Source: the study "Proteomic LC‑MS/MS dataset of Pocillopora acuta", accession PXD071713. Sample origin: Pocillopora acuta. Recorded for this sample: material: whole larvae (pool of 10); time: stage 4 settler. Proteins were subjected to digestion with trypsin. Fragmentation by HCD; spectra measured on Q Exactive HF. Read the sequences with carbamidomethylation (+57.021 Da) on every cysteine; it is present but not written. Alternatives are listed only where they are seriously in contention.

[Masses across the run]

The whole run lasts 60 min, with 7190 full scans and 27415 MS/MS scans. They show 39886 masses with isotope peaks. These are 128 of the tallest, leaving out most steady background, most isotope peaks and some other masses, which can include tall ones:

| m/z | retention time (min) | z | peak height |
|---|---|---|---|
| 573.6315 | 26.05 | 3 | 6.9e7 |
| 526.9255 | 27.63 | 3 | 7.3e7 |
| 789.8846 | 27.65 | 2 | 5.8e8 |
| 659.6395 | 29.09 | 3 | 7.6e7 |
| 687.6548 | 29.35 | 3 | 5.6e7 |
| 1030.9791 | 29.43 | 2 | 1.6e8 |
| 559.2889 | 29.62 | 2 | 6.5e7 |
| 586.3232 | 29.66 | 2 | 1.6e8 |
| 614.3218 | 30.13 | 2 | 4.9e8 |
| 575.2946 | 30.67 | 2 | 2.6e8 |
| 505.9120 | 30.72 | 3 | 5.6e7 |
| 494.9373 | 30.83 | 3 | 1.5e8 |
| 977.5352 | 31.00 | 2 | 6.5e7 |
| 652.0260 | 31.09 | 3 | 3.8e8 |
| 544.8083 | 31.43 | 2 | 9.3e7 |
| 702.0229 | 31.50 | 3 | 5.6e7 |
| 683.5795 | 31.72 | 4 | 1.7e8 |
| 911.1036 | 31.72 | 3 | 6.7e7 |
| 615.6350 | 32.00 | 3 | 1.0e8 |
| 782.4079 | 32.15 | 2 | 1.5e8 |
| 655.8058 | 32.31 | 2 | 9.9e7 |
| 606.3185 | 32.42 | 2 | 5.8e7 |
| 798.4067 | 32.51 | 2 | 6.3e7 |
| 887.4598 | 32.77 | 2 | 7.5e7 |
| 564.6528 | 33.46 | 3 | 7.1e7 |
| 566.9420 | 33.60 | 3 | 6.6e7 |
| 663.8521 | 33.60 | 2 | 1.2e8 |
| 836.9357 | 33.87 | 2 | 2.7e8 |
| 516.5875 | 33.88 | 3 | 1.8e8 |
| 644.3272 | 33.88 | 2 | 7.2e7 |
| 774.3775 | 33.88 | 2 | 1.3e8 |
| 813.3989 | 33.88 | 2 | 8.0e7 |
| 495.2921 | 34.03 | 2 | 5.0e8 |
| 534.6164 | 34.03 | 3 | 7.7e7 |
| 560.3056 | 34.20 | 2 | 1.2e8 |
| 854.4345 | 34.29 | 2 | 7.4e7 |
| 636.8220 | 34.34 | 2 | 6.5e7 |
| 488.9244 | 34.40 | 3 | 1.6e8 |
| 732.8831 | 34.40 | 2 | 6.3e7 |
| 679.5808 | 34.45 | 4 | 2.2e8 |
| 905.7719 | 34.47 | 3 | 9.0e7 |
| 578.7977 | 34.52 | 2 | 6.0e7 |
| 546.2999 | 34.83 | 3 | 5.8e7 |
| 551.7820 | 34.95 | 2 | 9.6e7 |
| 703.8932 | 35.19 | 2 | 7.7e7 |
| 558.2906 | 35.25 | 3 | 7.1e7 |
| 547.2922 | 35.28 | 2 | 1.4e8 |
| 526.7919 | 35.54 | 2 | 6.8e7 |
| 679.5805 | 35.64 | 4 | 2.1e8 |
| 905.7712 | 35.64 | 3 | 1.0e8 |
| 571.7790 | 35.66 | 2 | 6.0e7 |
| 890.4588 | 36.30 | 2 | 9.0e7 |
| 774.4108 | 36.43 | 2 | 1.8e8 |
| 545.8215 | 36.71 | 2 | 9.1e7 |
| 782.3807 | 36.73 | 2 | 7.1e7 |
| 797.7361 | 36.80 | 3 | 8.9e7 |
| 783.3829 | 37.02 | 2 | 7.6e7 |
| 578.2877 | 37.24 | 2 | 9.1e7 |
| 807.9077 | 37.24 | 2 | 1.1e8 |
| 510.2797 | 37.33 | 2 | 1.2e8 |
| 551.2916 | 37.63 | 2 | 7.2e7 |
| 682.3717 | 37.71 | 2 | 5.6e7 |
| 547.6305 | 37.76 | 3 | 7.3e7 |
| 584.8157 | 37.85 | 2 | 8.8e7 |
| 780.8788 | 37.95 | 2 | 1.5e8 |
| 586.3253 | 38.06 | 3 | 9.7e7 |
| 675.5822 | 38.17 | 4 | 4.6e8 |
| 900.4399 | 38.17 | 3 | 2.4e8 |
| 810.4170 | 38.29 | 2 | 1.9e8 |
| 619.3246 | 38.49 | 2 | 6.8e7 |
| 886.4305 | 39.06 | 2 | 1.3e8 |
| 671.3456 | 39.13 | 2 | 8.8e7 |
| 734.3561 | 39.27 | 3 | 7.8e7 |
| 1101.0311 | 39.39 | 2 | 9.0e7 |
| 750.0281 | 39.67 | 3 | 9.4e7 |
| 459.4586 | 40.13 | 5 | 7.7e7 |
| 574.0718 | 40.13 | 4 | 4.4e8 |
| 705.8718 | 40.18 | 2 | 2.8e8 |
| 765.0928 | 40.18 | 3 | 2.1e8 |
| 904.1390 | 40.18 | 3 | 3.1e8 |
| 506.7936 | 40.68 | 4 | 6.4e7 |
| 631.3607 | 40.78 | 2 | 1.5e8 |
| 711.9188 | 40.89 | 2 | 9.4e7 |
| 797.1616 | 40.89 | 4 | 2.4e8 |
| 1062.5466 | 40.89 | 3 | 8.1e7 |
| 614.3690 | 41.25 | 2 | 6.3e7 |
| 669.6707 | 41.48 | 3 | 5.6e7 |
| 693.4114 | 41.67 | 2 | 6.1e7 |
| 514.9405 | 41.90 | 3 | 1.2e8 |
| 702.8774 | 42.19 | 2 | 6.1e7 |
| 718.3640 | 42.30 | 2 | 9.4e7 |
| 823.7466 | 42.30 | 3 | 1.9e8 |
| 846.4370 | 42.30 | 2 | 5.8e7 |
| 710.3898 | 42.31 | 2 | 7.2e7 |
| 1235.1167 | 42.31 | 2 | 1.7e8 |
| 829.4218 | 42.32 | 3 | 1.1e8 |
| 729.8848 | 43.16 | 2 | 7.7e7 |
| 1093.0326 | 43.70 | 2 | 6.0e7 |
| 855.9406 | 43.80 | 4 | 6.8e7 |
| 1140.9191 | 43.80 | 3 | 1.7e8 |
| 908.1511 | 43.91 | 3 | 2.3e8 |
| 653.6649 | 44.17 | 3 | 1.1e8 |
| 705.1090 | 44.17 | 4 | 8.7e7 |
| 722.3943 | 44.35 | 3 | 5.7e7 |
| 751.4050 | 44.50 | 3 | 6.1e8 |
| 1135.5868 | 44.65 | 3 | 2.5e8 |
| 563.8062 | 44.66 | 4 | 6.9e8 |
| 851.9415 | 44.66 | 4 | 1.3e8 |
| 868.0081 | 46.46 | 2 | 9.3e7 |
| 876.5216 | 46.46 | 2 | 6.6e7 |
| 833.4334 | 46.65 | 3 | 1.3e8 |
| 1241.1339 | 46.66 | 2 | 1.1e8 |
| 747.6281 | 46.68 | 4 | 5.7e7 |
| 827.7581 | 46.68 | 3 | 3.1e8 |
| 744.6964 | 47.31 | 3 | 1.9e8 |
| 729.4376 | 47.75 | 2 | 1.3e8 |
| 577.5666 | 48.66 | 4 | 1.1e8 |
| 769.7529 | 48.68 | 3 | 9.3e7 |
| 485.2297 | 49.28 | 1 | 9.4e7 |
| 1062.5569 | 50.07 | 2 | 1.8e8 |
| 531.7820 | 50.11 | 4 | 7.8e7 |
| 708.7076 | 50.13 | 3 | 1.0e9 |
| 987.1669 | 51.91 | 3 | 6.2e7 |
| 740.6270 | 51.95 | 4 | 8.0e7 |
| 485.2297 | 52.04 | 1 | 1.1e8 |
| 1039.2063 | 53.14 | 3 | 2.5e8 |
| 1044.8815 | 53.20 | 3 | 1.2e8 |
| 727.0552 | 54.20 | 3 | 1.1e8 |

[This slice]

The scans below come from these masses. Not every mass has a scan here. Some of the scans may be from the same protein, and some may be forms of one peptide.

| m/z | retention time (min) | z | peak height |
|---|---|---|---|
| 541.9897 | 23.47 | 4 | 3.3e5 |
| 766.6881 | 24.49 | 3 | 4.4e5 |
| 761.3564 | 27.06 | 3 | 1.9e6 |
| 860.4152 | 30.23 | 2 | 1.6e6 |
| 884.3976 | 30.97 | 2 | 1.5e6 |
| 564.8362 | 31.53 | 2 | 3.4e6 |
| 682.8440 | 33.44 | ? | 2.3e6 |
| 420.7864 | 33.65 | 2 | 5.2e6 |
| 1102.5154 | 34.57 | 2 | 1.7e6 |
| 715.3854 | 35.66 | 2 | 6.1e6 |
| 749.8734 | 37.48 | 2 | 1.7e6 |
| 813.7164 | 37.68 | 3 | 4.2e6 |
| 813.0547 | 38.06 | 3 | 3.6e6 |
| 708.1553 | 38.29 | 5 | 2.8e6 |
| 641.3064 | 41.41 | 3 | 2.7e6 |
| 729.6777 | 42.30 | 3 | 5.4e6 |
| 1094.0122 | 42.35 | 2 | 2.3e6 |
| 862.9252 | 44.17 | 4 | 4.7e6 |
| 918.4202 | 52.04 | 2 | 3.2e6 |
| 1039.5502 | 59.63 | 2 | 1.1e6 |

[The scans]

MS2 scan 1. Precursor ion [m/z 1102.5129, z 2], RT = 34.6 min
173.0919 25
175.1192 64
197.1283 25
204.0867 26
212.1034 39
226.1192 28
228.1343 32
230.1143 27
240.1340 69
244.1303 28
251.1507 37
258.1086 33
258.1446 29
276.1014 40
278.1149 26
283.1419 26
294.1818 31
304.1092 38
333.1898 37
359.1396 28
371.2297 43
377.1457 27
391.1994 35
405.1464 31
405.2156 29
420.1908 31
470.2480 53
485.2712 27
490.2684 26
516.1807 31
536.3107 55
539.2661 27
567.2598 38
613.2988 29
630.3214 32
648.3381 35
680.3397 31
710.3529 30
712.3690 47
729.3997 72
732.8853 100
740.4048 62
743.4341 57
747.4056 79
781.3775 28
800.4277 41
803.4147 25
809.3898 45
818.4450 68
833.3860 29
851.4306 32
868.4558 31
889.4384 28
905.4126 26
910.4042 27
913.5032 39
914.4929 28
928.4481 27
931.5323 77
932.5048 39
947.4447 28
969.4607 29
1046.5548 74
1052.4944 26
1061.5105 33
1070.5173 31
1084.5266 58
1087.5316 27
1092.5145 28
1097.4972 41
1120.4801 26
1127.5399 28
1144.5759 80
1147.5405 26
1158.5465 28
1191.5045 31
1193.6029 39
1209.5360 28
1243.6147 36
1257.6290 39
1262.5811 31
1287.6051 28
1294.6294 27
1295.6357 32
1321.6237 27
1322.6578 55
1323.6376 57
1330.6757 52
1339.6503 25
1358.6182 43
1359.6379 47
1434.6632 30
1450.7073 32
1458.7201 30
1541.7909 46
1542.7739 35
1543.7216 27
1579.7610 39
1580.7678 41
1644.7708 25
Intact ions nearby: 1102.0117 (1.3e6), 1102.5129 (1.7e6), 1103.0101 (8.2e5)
Top candidate: EGYTFM[+15.9949]QSVGEEFLVHGTR isolated at M+1
Certainty: 85%
Peak assignments:
mz,ion
1144.5759,y10
175.1192,y1
470.2480,y4
1330.6757,y12
333.1898,y3
1127.5399,y10-NH3

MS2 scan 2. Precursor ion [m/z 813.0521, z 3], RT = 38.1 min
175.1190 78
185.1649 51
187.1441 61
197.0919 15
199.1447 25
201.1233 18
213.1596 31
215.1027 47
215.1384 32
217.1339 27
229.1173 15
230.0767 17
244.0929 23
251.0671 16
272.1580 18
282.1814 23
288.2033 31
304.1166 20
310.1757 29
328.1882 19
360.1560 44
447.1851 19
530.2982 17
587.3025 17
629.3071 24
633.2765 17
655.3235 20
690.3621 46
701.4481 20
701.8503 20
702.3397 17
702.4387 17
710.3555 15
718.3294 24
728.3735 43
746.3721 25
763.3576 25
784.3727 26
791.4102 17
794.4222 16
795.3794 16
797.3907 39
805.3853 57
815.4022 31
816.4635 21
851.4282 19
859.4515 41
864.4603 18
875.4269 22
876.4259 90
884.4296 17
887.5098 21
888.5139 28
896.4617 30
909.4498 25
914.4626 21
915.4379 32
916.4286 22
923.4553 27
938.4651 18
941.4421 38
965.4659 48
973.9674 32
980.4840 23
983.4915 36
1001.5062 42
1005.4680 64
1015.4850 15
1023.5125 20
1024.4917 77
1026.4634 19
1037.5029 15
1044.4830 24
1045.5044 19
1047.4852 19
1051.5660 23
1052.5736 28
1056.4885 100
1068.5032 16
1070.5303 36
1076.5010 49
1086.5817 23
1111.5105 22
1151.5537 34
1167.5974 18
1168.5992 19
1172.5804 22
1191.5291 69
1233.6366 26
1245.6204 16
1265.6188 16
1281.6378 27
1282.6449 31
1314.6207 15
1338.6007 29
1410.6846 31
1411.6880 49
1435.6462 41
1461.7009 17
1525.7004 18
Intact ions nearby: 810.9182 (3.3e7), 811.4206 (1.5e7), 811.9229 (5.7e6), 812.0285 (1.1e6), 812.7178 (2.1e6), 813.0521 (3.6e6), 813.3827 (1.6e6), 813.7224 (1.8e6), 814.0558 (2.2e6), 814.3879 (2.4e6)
Top candidate: YGHGTIVSVSPFDAEADCELLR isolated at M+1
Certainty: 99%
Peak assignments:
mz,ion
876.4259,y7
175.1190,y1
1191.5291,y10
1005.4680,y8
805.3853,y6
1076.5010,y9
690.3621,y5
360.1560,internal PFD
728.3735,b7
1001.5062,b10
1435.6462,y12
797.3907,b8-H2O
983.4915,b10-H2O
815.4022,b8
288.2033,y2
896.4617,b9-H2O
1338.6007,y11
718.3294,y12^2
629.3071,b6
914.4626,b9
447.1851,internal SPFD
272.1580,internal GTI
1245.6204,b12
710.3555,b7-H2O

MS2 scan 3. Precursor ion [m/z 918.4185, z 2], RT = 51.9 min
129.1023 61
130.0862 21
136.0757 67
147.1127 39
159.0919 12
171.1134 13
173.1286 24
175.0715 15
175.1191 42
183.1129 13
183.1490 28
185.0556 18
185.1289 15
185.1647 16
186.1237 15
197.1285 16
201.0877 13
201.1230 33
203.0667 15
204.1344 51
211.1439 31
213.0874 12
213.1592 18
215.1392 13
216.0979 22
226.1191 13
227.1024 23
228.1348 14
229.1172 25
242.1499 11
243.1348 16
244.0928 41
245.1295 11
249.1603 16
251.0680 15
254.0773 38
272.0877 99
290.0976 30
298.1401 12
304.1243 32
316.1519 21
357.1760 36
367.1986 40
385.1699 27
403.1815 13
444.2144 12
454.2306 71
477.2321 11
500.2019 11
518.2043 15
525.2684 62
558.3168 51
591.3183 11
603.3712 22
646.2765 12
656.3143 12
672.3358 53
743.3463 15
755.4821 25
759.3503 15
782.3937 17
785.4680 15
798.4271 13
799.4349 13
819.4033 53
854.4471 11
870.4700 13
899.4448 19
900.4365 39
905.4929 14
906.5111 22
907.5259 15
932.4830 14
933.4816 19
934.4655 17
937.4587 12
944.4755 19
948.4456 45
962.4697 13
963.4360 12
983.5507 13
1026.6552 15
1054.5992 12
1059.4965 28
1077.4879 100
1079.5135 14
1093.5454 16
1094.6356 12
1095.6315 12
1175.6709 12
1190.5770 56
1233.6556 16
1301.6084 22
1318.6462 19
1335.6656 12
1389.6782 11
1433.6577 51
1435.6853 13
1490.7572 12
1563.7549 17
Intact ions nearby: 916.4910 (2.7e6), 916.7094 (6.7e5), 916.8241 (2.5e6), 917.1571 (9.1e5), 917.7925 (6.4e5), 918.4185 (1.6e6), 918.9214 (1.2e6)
Top candidate: DSSLDQLEEFFASYGK
Certainty: 99%
Peak assignments:
mz,ion
1077.4879,y9
272.0877,b3-H2O
454.2306,y4
136.0757,imm. Y
525.2684,y5
129.1023,y1-H2O
1190.5770,y10
672.3358,y6
819.4033,y7
204.1344,y2
1433.6577,y12
948.4456,y8
244.0928,internal DQ
367.1986,y3
147.1127,y1
357.1760,internal LDQ
201.1230,internal SL
290.0976,b3
385.1699,b4-H2O
229.1172,internal LD
173.1286,internal SL-CO
1301.6084,y11-NH3
216.0979,internal DQ-CO
316.1519,internal SLD
130.0862,y1-NH3
1318.6462,y11
185.0556,b2-H2O
243.1348,internal LE
203.0667,b2
759.3503,b7
186.1237,y2-H2O
175.0715,a2
518.2043,b5
403.1815,b4
215.1392,internal LE-CO
183.1129,internal SL-H2O
646.2765,b6
298.1401,internal SLD-H2O
242.1499,internal QL
500.2019,b5-H2O

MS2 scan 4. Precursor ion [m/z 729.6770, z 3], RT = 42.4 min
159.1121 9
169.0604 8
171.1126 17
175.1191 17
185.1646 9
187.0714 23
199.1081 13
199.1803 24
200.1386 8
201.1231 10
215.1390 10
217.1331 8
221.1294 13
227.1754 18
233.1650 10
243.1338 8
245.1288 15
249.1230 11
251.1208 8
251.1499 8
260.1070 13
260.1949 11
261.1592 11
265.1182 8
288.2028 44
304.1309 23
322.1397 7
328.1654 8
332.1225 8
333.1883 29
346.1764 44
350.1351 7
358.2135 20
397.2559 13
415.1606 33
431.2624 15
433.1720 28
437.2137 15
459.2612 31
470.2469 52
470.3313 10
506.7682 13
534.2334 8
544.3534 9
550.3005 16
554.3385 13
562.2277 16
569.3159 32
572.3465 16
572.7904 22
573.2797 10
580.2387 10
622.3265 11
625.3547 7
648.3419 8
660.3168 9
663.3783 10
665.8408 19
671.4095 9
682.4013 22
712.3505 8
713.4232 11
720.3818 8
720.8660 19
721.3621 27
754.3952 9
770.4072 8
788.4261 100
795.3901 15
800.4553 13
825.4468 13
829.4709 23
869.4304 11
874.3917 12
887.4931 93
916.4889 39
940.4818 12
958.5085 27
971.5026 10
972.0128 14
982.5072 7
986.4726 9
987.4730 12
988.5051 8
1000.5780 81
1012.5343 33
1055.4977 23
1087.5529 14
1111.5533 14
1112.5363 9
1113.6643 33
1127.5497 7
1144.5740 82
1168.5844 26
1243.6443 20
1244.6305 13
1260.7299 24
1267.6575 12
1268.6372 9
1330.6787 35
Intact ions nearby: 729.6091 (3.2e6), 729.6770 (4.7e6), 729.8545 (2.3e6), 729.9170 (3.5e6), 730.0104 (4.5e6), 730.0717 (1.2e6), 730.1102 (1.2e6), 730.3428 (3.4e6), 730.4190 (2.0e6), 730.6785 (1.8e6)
Top candidate: EGYTFMQSVGEEFLVHGTR
Certainty: 99%
Peak assignments:
mz,ion
1144.5740,y10
470.2469,y4
1330.6787,y12
569.3159,y5
333.1883,y3
433.1720,b4-H2O
721.3621,y13-NH3^2
958.5085,y8
187.0714,b2
829.4709,y7
572.7904,y10^2
682.4013,y6
1243.6443,y11
720.8660,y13-H2O^2
665.8408,y12^2
175.1191,y1
795.3901,y14^2
1087.5529,y9
622.3265,y11^2
580.2387,b5-H2O
169.0604,b2-H2O
332.1225,b3-H2O
1127.5497,y10-NH3
322.1397,a3
350.1351,b3
Probable second peptide in the scan: TPFLLVGTQVDLR [z=2] - b2 199.1081, y2 288.2028, b3 346.1764, b4 459.2612, b5 572.3465, b6 671.4095, y7 788.4261, y8 887.4931, y9 1000.5780, y10 1113.6643, y11 1260.7299

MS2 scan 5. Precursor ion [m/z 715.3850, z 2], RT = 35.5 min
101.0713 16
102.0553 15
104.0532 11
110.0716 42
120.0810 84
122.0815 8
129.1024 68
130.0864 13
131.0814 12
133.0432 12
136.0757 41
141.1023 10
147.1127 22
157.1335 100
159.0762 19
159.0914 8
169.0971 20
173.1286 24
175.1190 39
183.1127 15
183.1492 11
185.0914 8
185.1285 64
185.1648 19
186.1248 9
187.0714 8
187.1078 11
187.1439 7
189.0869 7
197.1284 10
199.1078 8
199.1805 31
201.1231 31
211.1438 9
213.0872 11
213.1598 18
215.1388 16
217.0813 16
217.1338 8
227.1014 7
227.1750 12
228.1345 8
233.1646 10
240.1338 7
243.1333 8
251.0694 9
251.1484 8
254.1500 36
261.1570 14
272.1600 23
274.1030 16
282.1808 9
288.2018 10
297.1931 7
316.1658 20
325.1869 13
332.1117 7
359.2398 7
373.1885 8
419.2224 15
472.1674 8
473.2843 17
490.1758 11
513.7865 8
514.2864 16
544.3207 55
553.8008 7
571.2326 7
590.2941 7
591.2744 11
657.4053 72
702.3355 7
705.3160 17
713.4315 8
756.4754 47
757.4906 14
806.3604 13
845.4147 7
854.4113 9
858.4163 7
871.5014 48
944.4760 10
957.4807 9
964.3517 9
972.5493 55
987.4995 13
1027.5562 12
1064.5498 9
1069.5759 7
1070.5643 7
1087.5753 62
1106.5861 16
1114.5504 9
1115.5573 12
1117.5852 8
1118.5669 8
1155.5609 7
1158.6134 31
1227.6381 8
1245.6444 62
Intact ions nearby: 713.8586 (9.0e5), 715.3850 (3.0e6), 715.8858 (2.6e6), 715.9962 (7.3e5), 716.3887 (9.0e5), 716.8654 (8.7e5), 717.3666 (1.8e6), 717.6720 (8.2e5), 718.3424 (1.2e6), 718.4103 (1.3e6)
Top candidate: unassigned

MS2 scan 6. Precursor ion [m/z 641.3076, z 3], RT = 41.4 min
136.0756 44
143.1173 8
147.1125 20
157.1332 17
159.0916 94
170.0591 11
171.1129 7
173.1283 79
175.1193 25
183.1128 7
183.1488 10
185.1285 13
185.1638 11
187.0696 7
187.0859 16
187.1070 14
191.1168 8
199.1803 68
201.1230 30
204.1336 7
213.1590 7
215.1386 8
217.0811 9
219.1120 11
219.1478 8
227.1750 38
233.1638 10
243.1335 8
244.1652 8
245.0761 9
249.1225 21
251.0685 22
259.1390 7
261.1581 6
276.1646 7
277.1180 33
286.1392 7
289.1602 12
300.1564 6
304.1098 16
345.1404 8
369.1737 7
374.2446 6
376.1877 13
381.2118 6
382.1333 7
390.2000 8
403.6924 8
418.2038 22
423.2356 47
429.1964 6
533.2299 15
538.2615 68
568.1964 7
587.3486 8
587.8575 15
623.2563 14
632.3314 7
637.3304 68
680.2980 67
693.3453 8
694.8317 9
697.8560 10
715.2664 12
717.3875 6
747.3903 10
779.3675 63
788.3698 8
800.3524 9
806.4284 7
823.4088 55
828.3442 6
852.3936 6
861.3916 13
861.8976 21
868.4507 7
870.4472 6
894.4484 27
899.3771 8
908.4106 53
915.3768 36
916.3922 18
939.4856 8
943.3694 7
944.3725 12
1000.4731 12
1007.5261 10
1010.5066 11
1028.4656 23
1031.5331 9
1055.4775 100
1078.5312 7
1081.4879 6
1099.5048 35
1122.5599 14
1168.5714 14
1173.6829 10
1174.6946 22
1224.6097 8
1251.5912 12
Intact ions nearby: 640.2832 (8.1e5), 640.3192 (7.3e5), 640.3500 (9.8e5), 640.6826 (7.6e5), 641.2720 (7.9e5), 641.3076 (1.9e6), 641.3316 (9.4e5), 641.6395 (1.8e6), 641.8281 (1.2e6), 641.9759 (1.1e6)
Top candidate: SLFGEHEDIAWVDFTR
Certainty: 99%
Peak assignments:
mz,ion
159.0916,imm. W
173.1283,a2
637.3304,y5
538.2615,y4
823.4088,y6
423.2356,y3
915.3768,b8
1099.5048,b10
201.1230,b2
894.4484,y7
175.1193,y1
1028.4656,b9
861.8976,y14^2+i
249.1225,internal FT
157.1332,internal IA-CO
1122.5599,y9
185.1285,internal IA
861.3916,y14^2
1251.5912,y10
1000.4731,a9
1007.5261,y8
233.1638,internal LF-CO
694.8317,y11^2
800.3524,b7
245.0761,internal ED
217.0811,internal ED-CO
403.6924,y6-NH3^2
382.1333,internal HED
259.1390,y2-NH3
276.1646,y2
183.1128,b2-H2O
187.0696,internal GE
300.1564,internal DIA
429.1964,internal EDIA
1081.4879,b10-H2O
852.3936,y14-H2O^2
261.1581,internal LF

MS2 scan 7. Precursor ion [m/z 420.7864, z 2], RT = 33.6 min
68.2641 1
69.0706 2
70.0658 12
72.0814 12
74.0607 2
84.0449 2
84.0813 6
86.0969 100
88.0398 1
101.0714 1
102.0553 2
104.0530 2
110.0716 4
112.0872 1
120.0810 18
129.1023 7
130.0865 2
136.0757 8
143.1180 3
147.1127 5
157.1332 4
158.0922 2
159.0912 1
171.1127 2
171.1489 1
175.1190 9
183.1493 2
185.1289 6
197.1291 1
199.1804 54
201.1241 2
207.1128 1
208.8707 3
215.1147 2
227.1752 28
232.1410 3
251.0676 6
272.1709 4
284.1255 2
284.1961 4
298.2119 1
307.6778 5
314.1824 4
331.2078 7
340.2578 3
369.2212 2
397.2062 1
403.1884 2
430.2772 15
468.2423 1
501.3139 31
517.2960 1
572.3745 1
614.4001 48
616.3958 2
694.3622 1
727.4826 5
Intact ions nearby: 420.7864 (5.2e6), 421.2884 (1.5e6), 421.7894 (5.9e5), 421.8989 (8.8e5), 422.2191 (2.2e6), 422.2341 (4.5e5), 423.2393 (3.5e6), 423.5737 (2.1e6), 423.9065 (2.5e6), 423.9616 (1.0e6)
Top candidate: LLLAVVGR
Certainty: 99%
Peak assignments:
mz,ion
86.0969,imm. L/I
199.1804,a2
614.4001,y6
501.3139,y5
227.1752,b2
430.2772,y4
72.0814,imm. V
175.1190,y1
331.2078,y3
185.1289,internal LA
727.4826,y7
157.1332,internal LA-CO
314.1824,y3-NH3
284.1961,internal LAV
143.1180,internal AV-CO
232.1410,y2
340.2578,b3
171.1127,internal AV
215.1147,y2-NH3
158.0922,y1-NH3
298.2119,internal LLA
112.0872,imm. R-NH3

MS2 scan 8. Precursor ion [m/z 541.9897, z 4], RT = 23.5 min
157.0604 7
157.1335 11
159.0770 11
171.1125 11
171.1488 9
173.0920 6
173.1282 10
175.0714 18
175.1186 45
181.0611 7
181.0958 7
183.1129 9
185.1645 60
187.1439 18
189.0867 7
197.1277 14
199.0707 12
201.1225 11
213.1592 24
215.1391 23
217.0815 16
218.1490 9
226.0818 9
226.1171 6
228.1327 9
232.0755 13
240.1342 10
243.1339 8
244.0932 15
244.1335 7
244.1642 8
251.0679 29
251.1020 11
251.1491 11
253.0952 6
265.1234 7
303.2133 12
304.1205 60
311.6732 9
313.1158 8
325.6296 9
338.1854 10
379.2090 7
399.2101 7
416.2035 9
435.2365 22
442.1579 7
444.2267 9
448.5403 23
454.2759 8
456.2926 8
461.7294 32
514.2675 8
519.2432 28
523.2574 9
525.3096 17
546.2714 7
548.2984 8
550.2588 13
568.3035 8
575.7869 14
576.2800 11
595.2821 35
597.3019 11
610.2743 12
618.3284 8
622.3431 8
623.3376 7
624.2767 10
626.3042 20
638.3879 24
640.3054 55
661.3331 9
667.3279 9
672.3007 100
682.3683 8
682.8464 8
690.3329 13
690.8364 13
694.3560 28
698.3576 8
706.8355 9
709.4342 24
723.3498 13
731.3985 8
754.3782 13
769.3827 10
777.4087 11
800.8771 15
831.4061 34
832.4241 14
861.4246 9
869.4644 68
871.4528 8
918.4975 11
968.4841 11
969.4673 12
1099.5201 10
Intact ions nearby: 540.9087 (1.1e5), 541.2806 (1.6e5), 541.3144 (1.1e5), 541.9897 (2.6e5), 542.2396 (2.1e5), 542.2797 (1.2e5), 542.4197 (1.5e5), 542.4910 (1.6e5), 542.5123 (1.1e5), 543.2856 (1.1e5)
Top candidate: SSSSSESGIPM[+15.9949]MHHVSAFDR
Certainty: 85%
Peak assignments:
mz,ion
672.3007,y11^2
640.3054,y11-CH4SO^2
175.1186,y1
595.2821,y5
831.4061,y7
694.3560,y6
448.5403,y11^3
175.0714,b2
244.0932,b3-H2O
800.8771,y14^2
550.2588,y9^2
968.4841,y8
1099.5201,y9
416.2035,y7^2
157.0604,b2-H2O

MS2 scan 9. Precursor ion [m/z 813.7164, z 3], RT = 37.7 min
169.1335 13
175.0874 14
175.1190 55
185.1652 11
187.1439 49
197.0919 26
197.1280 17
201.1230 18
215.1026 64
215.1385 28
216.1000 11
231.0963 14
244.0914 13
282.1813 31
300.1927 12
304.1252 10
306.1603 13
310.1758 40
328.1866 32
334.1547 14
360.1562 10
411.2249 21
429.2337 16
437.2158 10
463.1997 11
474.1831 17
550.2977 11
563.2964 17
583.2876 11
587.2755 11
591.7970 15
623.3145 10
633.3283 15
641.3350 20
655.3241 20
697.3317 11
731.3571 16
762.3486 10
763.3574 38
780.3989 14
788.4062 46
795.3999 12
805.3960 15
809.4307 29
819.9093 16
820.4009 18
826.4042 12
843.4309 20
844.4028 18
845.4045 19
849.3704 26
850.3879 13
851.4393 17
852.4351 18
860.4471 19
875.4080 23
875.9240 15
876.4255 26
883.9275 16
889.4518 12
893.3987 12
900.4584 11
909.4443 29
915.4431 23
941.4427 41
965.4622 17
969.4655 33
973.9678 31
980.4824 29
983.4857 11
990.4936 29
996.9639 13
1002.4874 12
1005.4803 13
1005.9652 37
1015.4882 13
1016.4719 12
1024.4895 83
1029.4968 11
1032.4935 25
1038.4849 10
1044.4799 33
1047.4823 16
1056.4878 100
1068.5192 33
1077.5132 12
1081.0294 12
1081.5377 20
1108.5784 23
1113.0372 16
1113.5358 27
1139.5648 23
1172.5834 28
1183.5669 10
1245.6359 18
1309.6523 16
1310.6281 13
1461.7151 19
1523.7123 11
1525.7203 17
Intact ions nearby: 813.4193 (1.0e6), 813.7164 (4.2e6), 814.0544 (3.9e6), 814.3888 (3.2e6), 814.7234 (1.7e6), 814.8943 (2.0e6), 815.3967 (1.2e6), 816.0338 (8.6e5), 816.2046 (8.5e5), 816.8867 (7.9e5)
Top candidate: YGHGTIVSVSPFDAEADCELLR isolated at M+3
Certainty: 40%
Peak assignments:
mz,ion
175.1190,y1
876.4255,y7
1245.6359,b12
805.3960,y6
1005.4803,y8
1002.4874,y18-H2O^2
983.4857,b10-H2O
587.2755,y10-H2O^2
623.3145,b12^2

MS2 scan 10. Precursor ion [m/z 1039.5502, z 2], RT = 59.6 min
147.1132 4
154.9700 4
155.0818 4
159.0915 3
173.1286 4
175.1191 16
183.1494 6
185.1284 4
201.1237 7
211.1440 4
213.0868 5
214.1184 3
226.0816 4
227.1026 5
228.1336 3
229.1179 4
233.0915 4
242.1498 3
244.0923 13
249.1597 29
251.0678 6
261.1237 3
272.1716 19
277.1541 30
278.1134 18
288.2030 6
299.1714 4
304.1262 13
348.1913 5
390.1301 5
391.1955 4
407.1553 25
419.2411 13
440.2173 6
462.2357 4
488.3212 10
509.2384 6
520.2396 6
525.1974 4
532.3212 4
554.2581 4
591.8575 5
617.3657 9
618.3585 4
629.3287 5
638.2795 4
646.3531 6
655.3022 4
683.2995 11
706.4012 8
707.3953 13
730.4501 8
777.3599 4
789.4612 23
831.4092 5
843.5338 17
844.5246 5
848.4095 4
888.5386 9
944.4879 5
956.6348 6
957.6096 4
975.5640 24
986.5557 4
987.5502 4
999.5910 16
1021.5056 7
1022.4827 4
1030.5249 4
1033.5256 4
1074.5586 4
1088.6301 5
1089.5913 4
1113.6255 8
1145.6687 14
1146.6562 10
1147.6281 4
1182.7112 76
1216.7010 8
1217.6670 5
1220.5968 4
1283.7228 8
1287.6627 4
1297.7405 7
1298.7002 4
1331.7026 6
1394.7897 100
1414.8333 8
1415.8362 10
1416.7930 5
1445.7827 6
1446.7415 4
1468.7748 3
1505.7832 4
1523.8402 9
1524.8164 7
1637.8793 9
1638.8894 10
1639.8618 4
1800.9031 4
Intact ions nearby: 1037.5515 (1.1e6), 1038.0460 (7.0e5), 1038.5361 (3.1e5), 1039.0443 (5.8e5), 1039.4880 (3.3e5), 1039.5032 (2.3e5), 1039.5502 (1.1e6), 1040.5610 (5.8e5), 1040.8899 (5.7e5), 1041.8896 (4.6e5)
Top candidate: no reliable match

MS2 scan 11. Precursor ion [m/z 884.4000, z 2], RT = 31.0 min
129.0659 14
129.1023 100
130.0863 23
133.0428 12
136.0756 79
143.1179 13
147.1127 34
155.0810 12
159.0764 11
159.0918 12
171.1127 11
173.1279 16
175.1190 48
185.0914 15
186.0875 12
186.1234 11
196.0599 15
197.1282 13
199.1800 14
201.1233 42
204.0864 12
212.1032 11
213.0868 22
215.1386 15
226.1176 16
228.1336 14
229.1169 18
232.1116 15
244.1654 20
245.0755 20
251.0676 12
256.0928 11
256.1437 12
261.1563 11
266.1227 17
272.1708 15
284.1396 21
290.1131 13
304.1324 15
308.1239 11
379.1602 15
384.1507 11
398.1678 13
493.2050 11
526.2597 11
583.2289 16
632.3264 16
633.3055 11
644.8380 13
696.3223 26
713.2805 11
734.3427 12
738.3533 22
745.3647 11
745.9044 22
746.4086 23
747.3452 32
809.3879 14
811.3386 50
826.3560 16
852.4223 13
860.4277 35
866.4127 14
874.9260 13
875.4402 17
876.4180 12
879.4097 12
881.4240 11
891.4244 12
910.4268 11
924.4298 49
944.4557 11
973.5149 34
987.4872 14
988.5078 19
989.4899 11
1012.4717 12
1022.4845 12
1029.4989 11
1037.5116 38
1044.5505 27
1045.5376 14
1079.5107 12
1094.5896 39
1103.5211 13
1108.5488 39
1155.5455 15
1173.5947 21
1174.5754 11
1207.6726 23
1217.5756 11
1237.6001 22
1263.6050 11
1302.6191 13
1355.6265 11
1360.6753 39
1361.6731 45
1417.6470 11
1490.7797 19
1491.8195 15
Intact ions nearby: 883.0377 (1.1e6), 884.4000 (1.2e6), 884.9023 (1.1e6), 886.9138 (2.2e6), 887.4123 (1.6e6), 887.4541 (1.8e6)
Top candidate: GAGTDEEALIDIM[+15.9949]CTR
Certainty: 99%
Peak assignments:
mz,ion
811.3386,y6
924.4298,y7
175.1190,y1
1108.5488,y9
1037.5116,y8
860.4277,y7-CH4SO
973.5149,y8-CH4SO
747.3452,y6-CH4SO
1044.5505,y9-CH4SO
696.3223,y5
1237.6001,y10
1173.5947,y10-CH4SO
583.2289,y4
826.3560,b9-H2O
129.0659,b2
186.0875,b3
133.0428,imm. C(cam)
384.1507,b5-H2O
713.2805,b8-H2O

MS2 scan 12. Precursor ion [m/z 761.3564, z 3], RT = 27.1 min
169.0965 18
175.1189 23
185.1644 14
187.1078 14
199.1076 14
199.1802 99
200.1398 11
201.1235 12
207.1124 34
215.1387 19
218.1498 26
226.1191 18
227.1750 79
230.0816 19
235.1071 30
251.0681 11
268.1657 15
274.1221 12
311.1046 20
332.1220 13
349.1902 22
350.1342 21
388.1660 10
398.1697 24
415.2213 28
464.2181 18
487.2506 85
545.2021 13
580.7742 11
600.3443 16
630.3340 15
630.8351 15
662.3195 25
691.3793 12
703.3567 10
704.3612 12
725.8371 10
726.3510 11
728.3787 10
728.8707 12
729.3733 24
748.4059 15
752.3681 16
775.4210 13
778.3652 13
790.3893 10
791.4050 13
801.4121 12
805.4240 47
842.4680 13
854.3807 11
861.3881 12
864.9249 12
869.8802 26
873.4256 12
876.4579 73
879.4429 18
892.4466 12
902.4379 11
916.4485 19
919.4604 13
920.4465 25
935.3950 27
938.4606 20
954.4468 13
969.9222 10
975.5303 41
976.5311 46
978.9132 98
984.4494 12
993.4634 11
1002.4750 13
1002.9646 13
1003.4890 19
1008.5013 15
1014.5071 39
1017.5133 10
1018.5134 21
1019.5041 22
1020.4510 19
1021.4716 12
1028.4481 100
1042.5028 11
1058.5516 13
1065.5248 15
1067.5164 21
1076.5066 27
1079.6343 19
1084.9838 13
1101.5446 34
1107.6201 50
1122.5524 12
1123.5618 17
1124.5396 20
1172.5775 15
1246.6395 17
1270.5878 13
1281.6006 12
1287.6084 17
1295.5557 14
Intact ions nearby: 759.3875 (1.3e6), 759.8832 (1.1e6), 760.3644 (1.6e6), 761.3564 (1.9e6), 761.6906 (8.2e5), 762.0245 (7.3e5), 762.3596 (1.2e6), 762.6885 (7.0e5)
Top candidate: LLVSMCQGNRDETNTVDMAK
Certainty: 99%
Peak assignments:
mz,ion
1028.4481,y18^2
199.1802,a2
978.9132,y17^2
227.1750,b2
935.3950,y16^2
869.8802,y15^2
218.1498,y2
349.1902,y3
464.2181,y4
1084.9838,y19^2
778.3652,y7
201.1235,y2-NH3
200.1398,y2-H2O
725.8371,y13^2
969.9222,y17-H2O^2
Probable second peptide in the scan: YAYM[+15.9949]VAGGPQTFAK [z=2] - b2 235.1071, b3 398.1697, b4 545.2021, y6 691.3793, y8 805.4240, y9 876.4579, y10 975.5303

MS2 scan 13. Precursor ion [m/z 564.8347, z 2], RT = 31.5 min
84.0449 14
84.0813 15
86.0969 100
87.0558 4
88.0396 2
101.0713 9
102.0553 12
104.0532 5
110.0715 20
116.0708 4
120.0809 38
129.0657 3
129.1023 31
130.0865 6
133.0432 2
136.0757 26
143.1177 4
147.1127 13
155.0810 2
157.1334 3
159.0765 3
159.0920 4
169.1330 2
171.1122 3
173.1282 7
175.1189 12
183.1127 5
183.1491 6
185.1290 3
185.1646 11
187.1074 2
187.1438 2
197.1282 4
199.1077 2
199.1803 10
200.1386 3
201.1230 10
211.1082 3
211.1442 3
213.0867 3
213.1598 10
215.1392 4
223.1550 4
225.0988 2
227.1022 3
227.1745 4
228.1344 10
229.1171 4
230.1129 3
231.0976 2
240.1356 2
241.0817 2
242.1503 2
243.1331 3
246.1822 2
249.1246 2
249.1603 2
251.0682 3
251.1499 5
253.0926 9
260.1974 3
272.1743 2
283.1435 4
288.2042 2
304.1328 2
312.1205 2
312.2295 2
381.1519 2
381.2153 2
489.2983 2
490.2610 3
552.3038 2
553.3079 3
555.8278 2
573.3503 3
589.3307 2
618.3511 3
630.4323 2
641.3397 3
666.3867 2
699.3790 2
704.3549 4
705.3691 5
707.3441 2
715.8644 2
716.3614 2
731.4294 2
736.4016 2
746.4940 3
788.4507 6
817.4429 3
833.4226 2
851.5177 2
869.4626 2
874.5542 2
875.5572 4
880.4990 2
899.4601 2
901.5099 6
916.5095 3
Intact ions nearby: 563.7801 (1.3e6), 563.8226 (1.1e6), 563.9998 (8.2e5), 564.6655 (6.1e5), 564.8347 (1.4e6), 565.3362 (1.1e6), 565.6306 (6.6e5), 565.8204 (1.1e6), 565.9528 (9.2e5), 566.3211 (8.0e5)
Top candidate: no confident match

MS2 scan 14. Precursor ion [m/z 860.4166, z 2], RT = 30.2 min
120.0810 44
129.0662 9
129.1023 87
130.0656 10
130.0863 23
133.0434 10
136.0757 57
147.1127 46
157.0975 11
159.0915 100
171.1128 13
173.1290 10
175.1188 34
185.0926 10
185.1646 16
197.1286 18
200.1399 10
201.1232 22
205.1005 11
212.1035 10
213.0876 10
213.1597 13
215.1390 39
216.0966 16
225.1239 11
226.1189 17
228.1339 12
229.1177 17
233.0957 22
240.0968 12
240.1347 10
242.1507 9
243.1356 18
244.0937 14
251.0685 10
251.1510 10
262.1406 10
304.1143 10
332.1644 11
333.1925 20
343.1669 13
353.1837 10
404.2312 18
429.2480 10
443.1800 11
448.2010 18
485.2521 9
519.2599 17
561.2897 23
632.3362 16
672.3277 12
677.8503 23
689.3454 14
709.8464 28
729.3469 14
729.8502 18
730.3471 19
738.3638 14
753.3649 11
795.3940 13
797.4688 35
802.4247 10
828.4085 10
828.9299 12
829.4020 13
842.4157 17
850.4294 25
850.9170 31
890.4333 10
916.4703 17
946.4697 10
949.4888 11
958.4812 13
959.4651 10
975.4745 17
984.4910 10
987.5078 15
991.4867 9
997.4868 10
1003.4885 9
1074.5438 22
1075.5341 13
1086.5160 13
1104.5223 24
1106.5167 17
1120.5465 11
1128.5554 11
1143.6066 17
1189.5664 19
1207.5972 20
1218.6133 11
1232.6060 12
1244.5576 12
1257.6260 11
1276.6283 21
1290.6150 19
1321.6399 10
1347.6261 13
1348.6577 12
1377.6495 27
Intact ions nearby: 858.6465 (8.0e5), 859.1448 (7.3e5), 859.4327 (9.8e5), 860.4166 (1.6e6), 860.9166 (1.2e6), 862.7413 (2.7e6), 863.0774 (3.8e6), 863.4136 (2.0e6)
Top candidate: VGWSTDSANLQLGEDK
Certainty: 99%
Peak assignments:
mz,ion
159.0915,imm. W
129.1023,a2
147.1127,y1
1377.6495,y13
561.2897,y5
130.0863,y1-NH3
1074.5438,y10
1189.5664,y11
1290.6150,y12
448.2010,y4
916.4703,y8
987.5078,y9
689.3454,y6
672.3277,y6-NH3
157.0975,b2
802.4247,y7
262.1406,y2
304.1143,internal STD
485.2521,y9-H2O^2

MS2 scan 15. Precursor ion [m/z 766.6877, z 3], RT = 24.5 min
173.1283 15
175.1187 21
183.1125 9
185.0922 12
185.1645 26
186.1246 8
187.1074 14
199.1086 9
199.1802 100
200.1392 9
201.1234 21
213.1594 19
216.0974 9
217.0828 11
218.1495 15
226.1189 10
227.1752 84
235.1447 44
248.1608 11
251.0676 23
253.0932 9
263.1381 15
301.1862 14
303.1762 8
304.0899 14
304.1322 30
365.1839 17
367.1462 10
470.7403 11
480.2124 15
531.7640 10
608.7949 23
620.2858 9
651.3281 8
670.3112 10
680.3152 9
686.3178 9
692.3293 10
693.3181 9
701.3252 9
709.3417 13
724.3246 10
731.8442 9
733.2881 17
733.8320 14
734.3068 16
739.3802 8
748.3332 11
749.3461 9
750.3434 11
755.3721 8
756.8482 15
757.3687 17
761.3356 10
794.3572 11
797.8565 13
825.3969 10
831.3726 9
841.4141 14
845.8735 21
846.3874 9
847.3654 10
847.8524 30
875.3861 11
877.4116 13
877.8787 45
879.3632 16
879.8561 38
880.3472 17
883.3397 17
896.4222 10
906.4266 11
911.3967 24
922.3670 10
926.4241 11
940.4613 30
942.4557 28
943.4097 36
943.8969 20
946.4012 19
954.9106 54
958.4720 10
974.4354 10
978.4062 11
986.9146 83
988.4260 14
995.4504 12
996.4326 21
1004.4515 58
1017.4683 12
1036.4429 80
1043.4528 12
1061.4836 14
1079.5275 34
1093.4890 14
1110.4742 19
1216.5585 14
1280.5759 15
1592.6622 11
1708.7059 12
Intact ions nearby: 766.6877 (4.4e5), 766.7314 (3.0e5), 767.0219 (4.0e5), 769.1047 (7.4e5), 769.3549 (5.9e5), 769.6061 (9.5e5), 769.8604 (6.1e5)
Relative to scan 12, the neutral mass is about 15.99 Da heavier. The peaks in common include that scan's b2 and y2. Shifted by that mass, divided by the ion's charge: that scan's y3 to 365.1839, y4 to 480.2124, y7 to 794.3572, y13^2 to 733.8320, y15^2 to 877.8787.
Top candidate: LLVSMCQGNRDETNTVDM[+15.9949]AK
Certainty: 99%
Peak assignments:
mz,ion
199.1802,a2
227.1752,b2
986.9146,y17^2
1036.4429,y18^2
1004.4515,y18-CH4SO^2
954.9106,y17-CH4SO^2
877.8787,y15^2
943.4097,y16^2
911.3967,y16-CH4SO^2
845.8735,y15-CH4SO^2
201.1234,y2-NH3
365.1839,y3
480.2124,y4
218.1495,y2
301.1862,y3-CH4SO
733.8320,y13^2
797.8565,y14^2
877.4116,y8-H2O
978.4062,y17-NH3^2
794.3572,y7
693.3181,b12-H2O^2
200.1392,y2-H2O
680.3152,y6

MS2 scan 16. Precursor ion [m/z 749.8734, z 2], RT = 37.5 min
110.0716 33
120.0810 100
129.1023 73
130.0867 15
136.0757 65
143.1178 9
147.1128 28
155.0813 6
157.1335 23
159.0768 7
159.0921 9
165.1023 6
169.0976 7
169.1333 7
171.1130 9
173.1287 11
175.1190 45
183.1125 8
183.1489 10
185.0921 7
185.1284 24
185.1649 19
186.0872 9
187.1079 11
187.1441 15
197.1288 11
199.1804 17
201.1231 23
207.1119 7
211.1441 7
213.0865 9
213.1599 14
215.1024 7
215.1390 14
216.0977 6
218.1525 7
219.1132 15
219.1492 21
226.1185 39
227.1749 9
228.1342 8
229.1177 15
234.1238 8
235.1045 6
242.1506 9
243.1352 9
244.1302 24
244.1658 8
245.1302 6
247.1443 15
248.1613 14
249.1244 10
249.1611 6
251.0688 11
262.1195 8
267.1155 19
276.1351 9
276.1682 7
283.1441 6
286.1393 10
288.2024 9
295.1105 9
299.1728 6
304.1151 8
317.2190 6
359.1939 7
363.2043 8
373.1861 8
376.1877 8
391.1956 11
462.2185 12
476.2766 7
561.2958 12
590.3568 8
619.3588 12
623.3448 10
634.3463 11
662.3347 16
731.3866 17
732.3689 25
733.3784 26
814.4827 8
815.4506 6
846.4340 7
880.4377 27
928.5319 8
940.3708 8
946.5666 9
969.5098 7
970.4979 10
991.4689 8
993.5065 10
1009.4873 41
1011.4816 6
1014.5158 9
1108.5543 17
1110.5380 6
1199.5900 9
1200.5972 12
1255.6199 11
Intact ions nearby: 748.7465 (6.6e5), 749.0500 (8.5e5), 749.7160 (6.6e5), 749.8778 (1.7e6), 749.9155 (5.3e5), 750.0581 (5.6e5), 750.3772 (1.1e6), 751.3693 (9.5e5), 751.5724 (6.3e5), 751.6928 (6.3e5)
Top candidate: GSVFVEFATVDEAK
Certainty: 99%
Peak assignments:
mz,ion
120.0810,imm. F
129.1023,y1-H2O
1009.4873,y9
226.1185,b3-H2O
147.1128,y1
880.4377,y8
733.3784,y7
244.1302,b3
201.1231,y2-NH3
1108.5543,y10
662.3347,y6
130.0867,y1-NH3
561.2958,y5
462.2185,y4
391.1956,b4
1255.6199,y11
373.1861,b4-H2O
363.2043,a4
376.1877,internal FVE
991.4689,y9-H2O
218.1525,y2

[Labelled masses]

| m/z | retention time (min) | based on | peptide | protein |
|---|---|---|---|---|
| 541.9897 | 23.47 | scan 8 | SSSSSESGIPM[+15.9949]MHHVSAFDR | Uncharacterized protein (A0A3M6UP65) |
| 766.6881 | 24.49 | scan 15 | LLVSMCQGNRDETNTVDM[+15.9949]AK | Annexin (A0A3M6UZ63) |
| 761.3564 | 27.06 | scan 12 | LLVSMCQGNRDETNTVDMAK | Annexin (A0A3M6UZ63) |
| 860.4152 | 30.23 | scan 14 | VGWSTDSANLQLGEDK | SAP domain-containing protein (A0A3M6UY15) |
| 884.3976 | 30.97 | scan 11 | GAGTDEEALIDIM[+15.9949]CTR | Annexin (A0A3M6UZ63) |
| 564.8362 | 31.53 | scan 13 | unknown | - |
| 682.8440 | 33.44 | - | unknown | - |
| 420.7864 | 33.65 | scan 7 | LLLAVVGR | Annexin (A0A3M6UZ63) |
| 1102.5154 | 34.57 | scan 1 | EGYTFM[+15.9949]QSVGEEFLVHGTR isolated at M+1 | SAP domain-containing protein (A0A3M6UY15) |
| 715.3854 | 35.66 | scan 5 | unknown | - |
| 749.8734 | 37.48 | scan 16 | GSVFVEFATVDEAK | Lupus La protein (A0A3M6TJM7) |
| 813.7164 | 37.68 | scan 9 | YGHGTIVSVSPFDAEADCELLR isolated at M+3 (only a guess) | Annexin (A0A3M6UZ63), if the peptide is right |
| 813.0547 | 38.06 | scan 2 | YGHGTIVSVSPFDAEADCELLR isolated at M+1 | Annexin (A0A3M6UZ63) |
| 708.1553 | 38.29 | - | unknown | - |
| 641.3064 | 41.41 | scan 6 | SLFGEHEDIAWVDFTR | Lupus La protein (A0A3M6TJM7) |
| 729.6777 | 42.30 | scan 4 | EGYTFMQSVGEEFLVHGTR | SAP domain-containing protein (A0A3M6UY15) |
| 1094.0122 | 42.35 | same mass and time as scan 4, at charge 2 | EGYTFMQSVGEEFLVHGTR | SAP domain-containing protein (A0A3M6UY15) |
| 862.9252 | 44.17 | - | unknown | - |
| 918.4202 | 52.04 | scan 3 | DSSLDQLEEFFASYGK | Lupus La protein (A0A3M6TJM7) |
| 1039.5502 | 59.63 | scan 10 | unknown | - |

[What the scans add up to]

- Scans 1, 4 and 14: 2 peptides of SAP domain-containing protein (pdam_00020638, A0A3M6UY15, Pocillopora damicornis). These scans cover residues 286-301 and 395-413 of its 807 residues.
- Scans 2, 7, 11, 12 and 15: 4 peptides of Annexin (pdam_00014621, A0A3M6UZ63, Pocillopora damicornis). These scans cover residues 239-260, 337-352, 387-406 and 546-553 of its 554 residues. Scan 9 may belong here too.
- Scans 3, 6 and 16: 3 peptides of Lupus La protein (pdam_00008634, A0A3M6TJM7, Pocillopora damicornis). These scans cover residues 125-140, 156-169 and 259-274 of its 398 residues.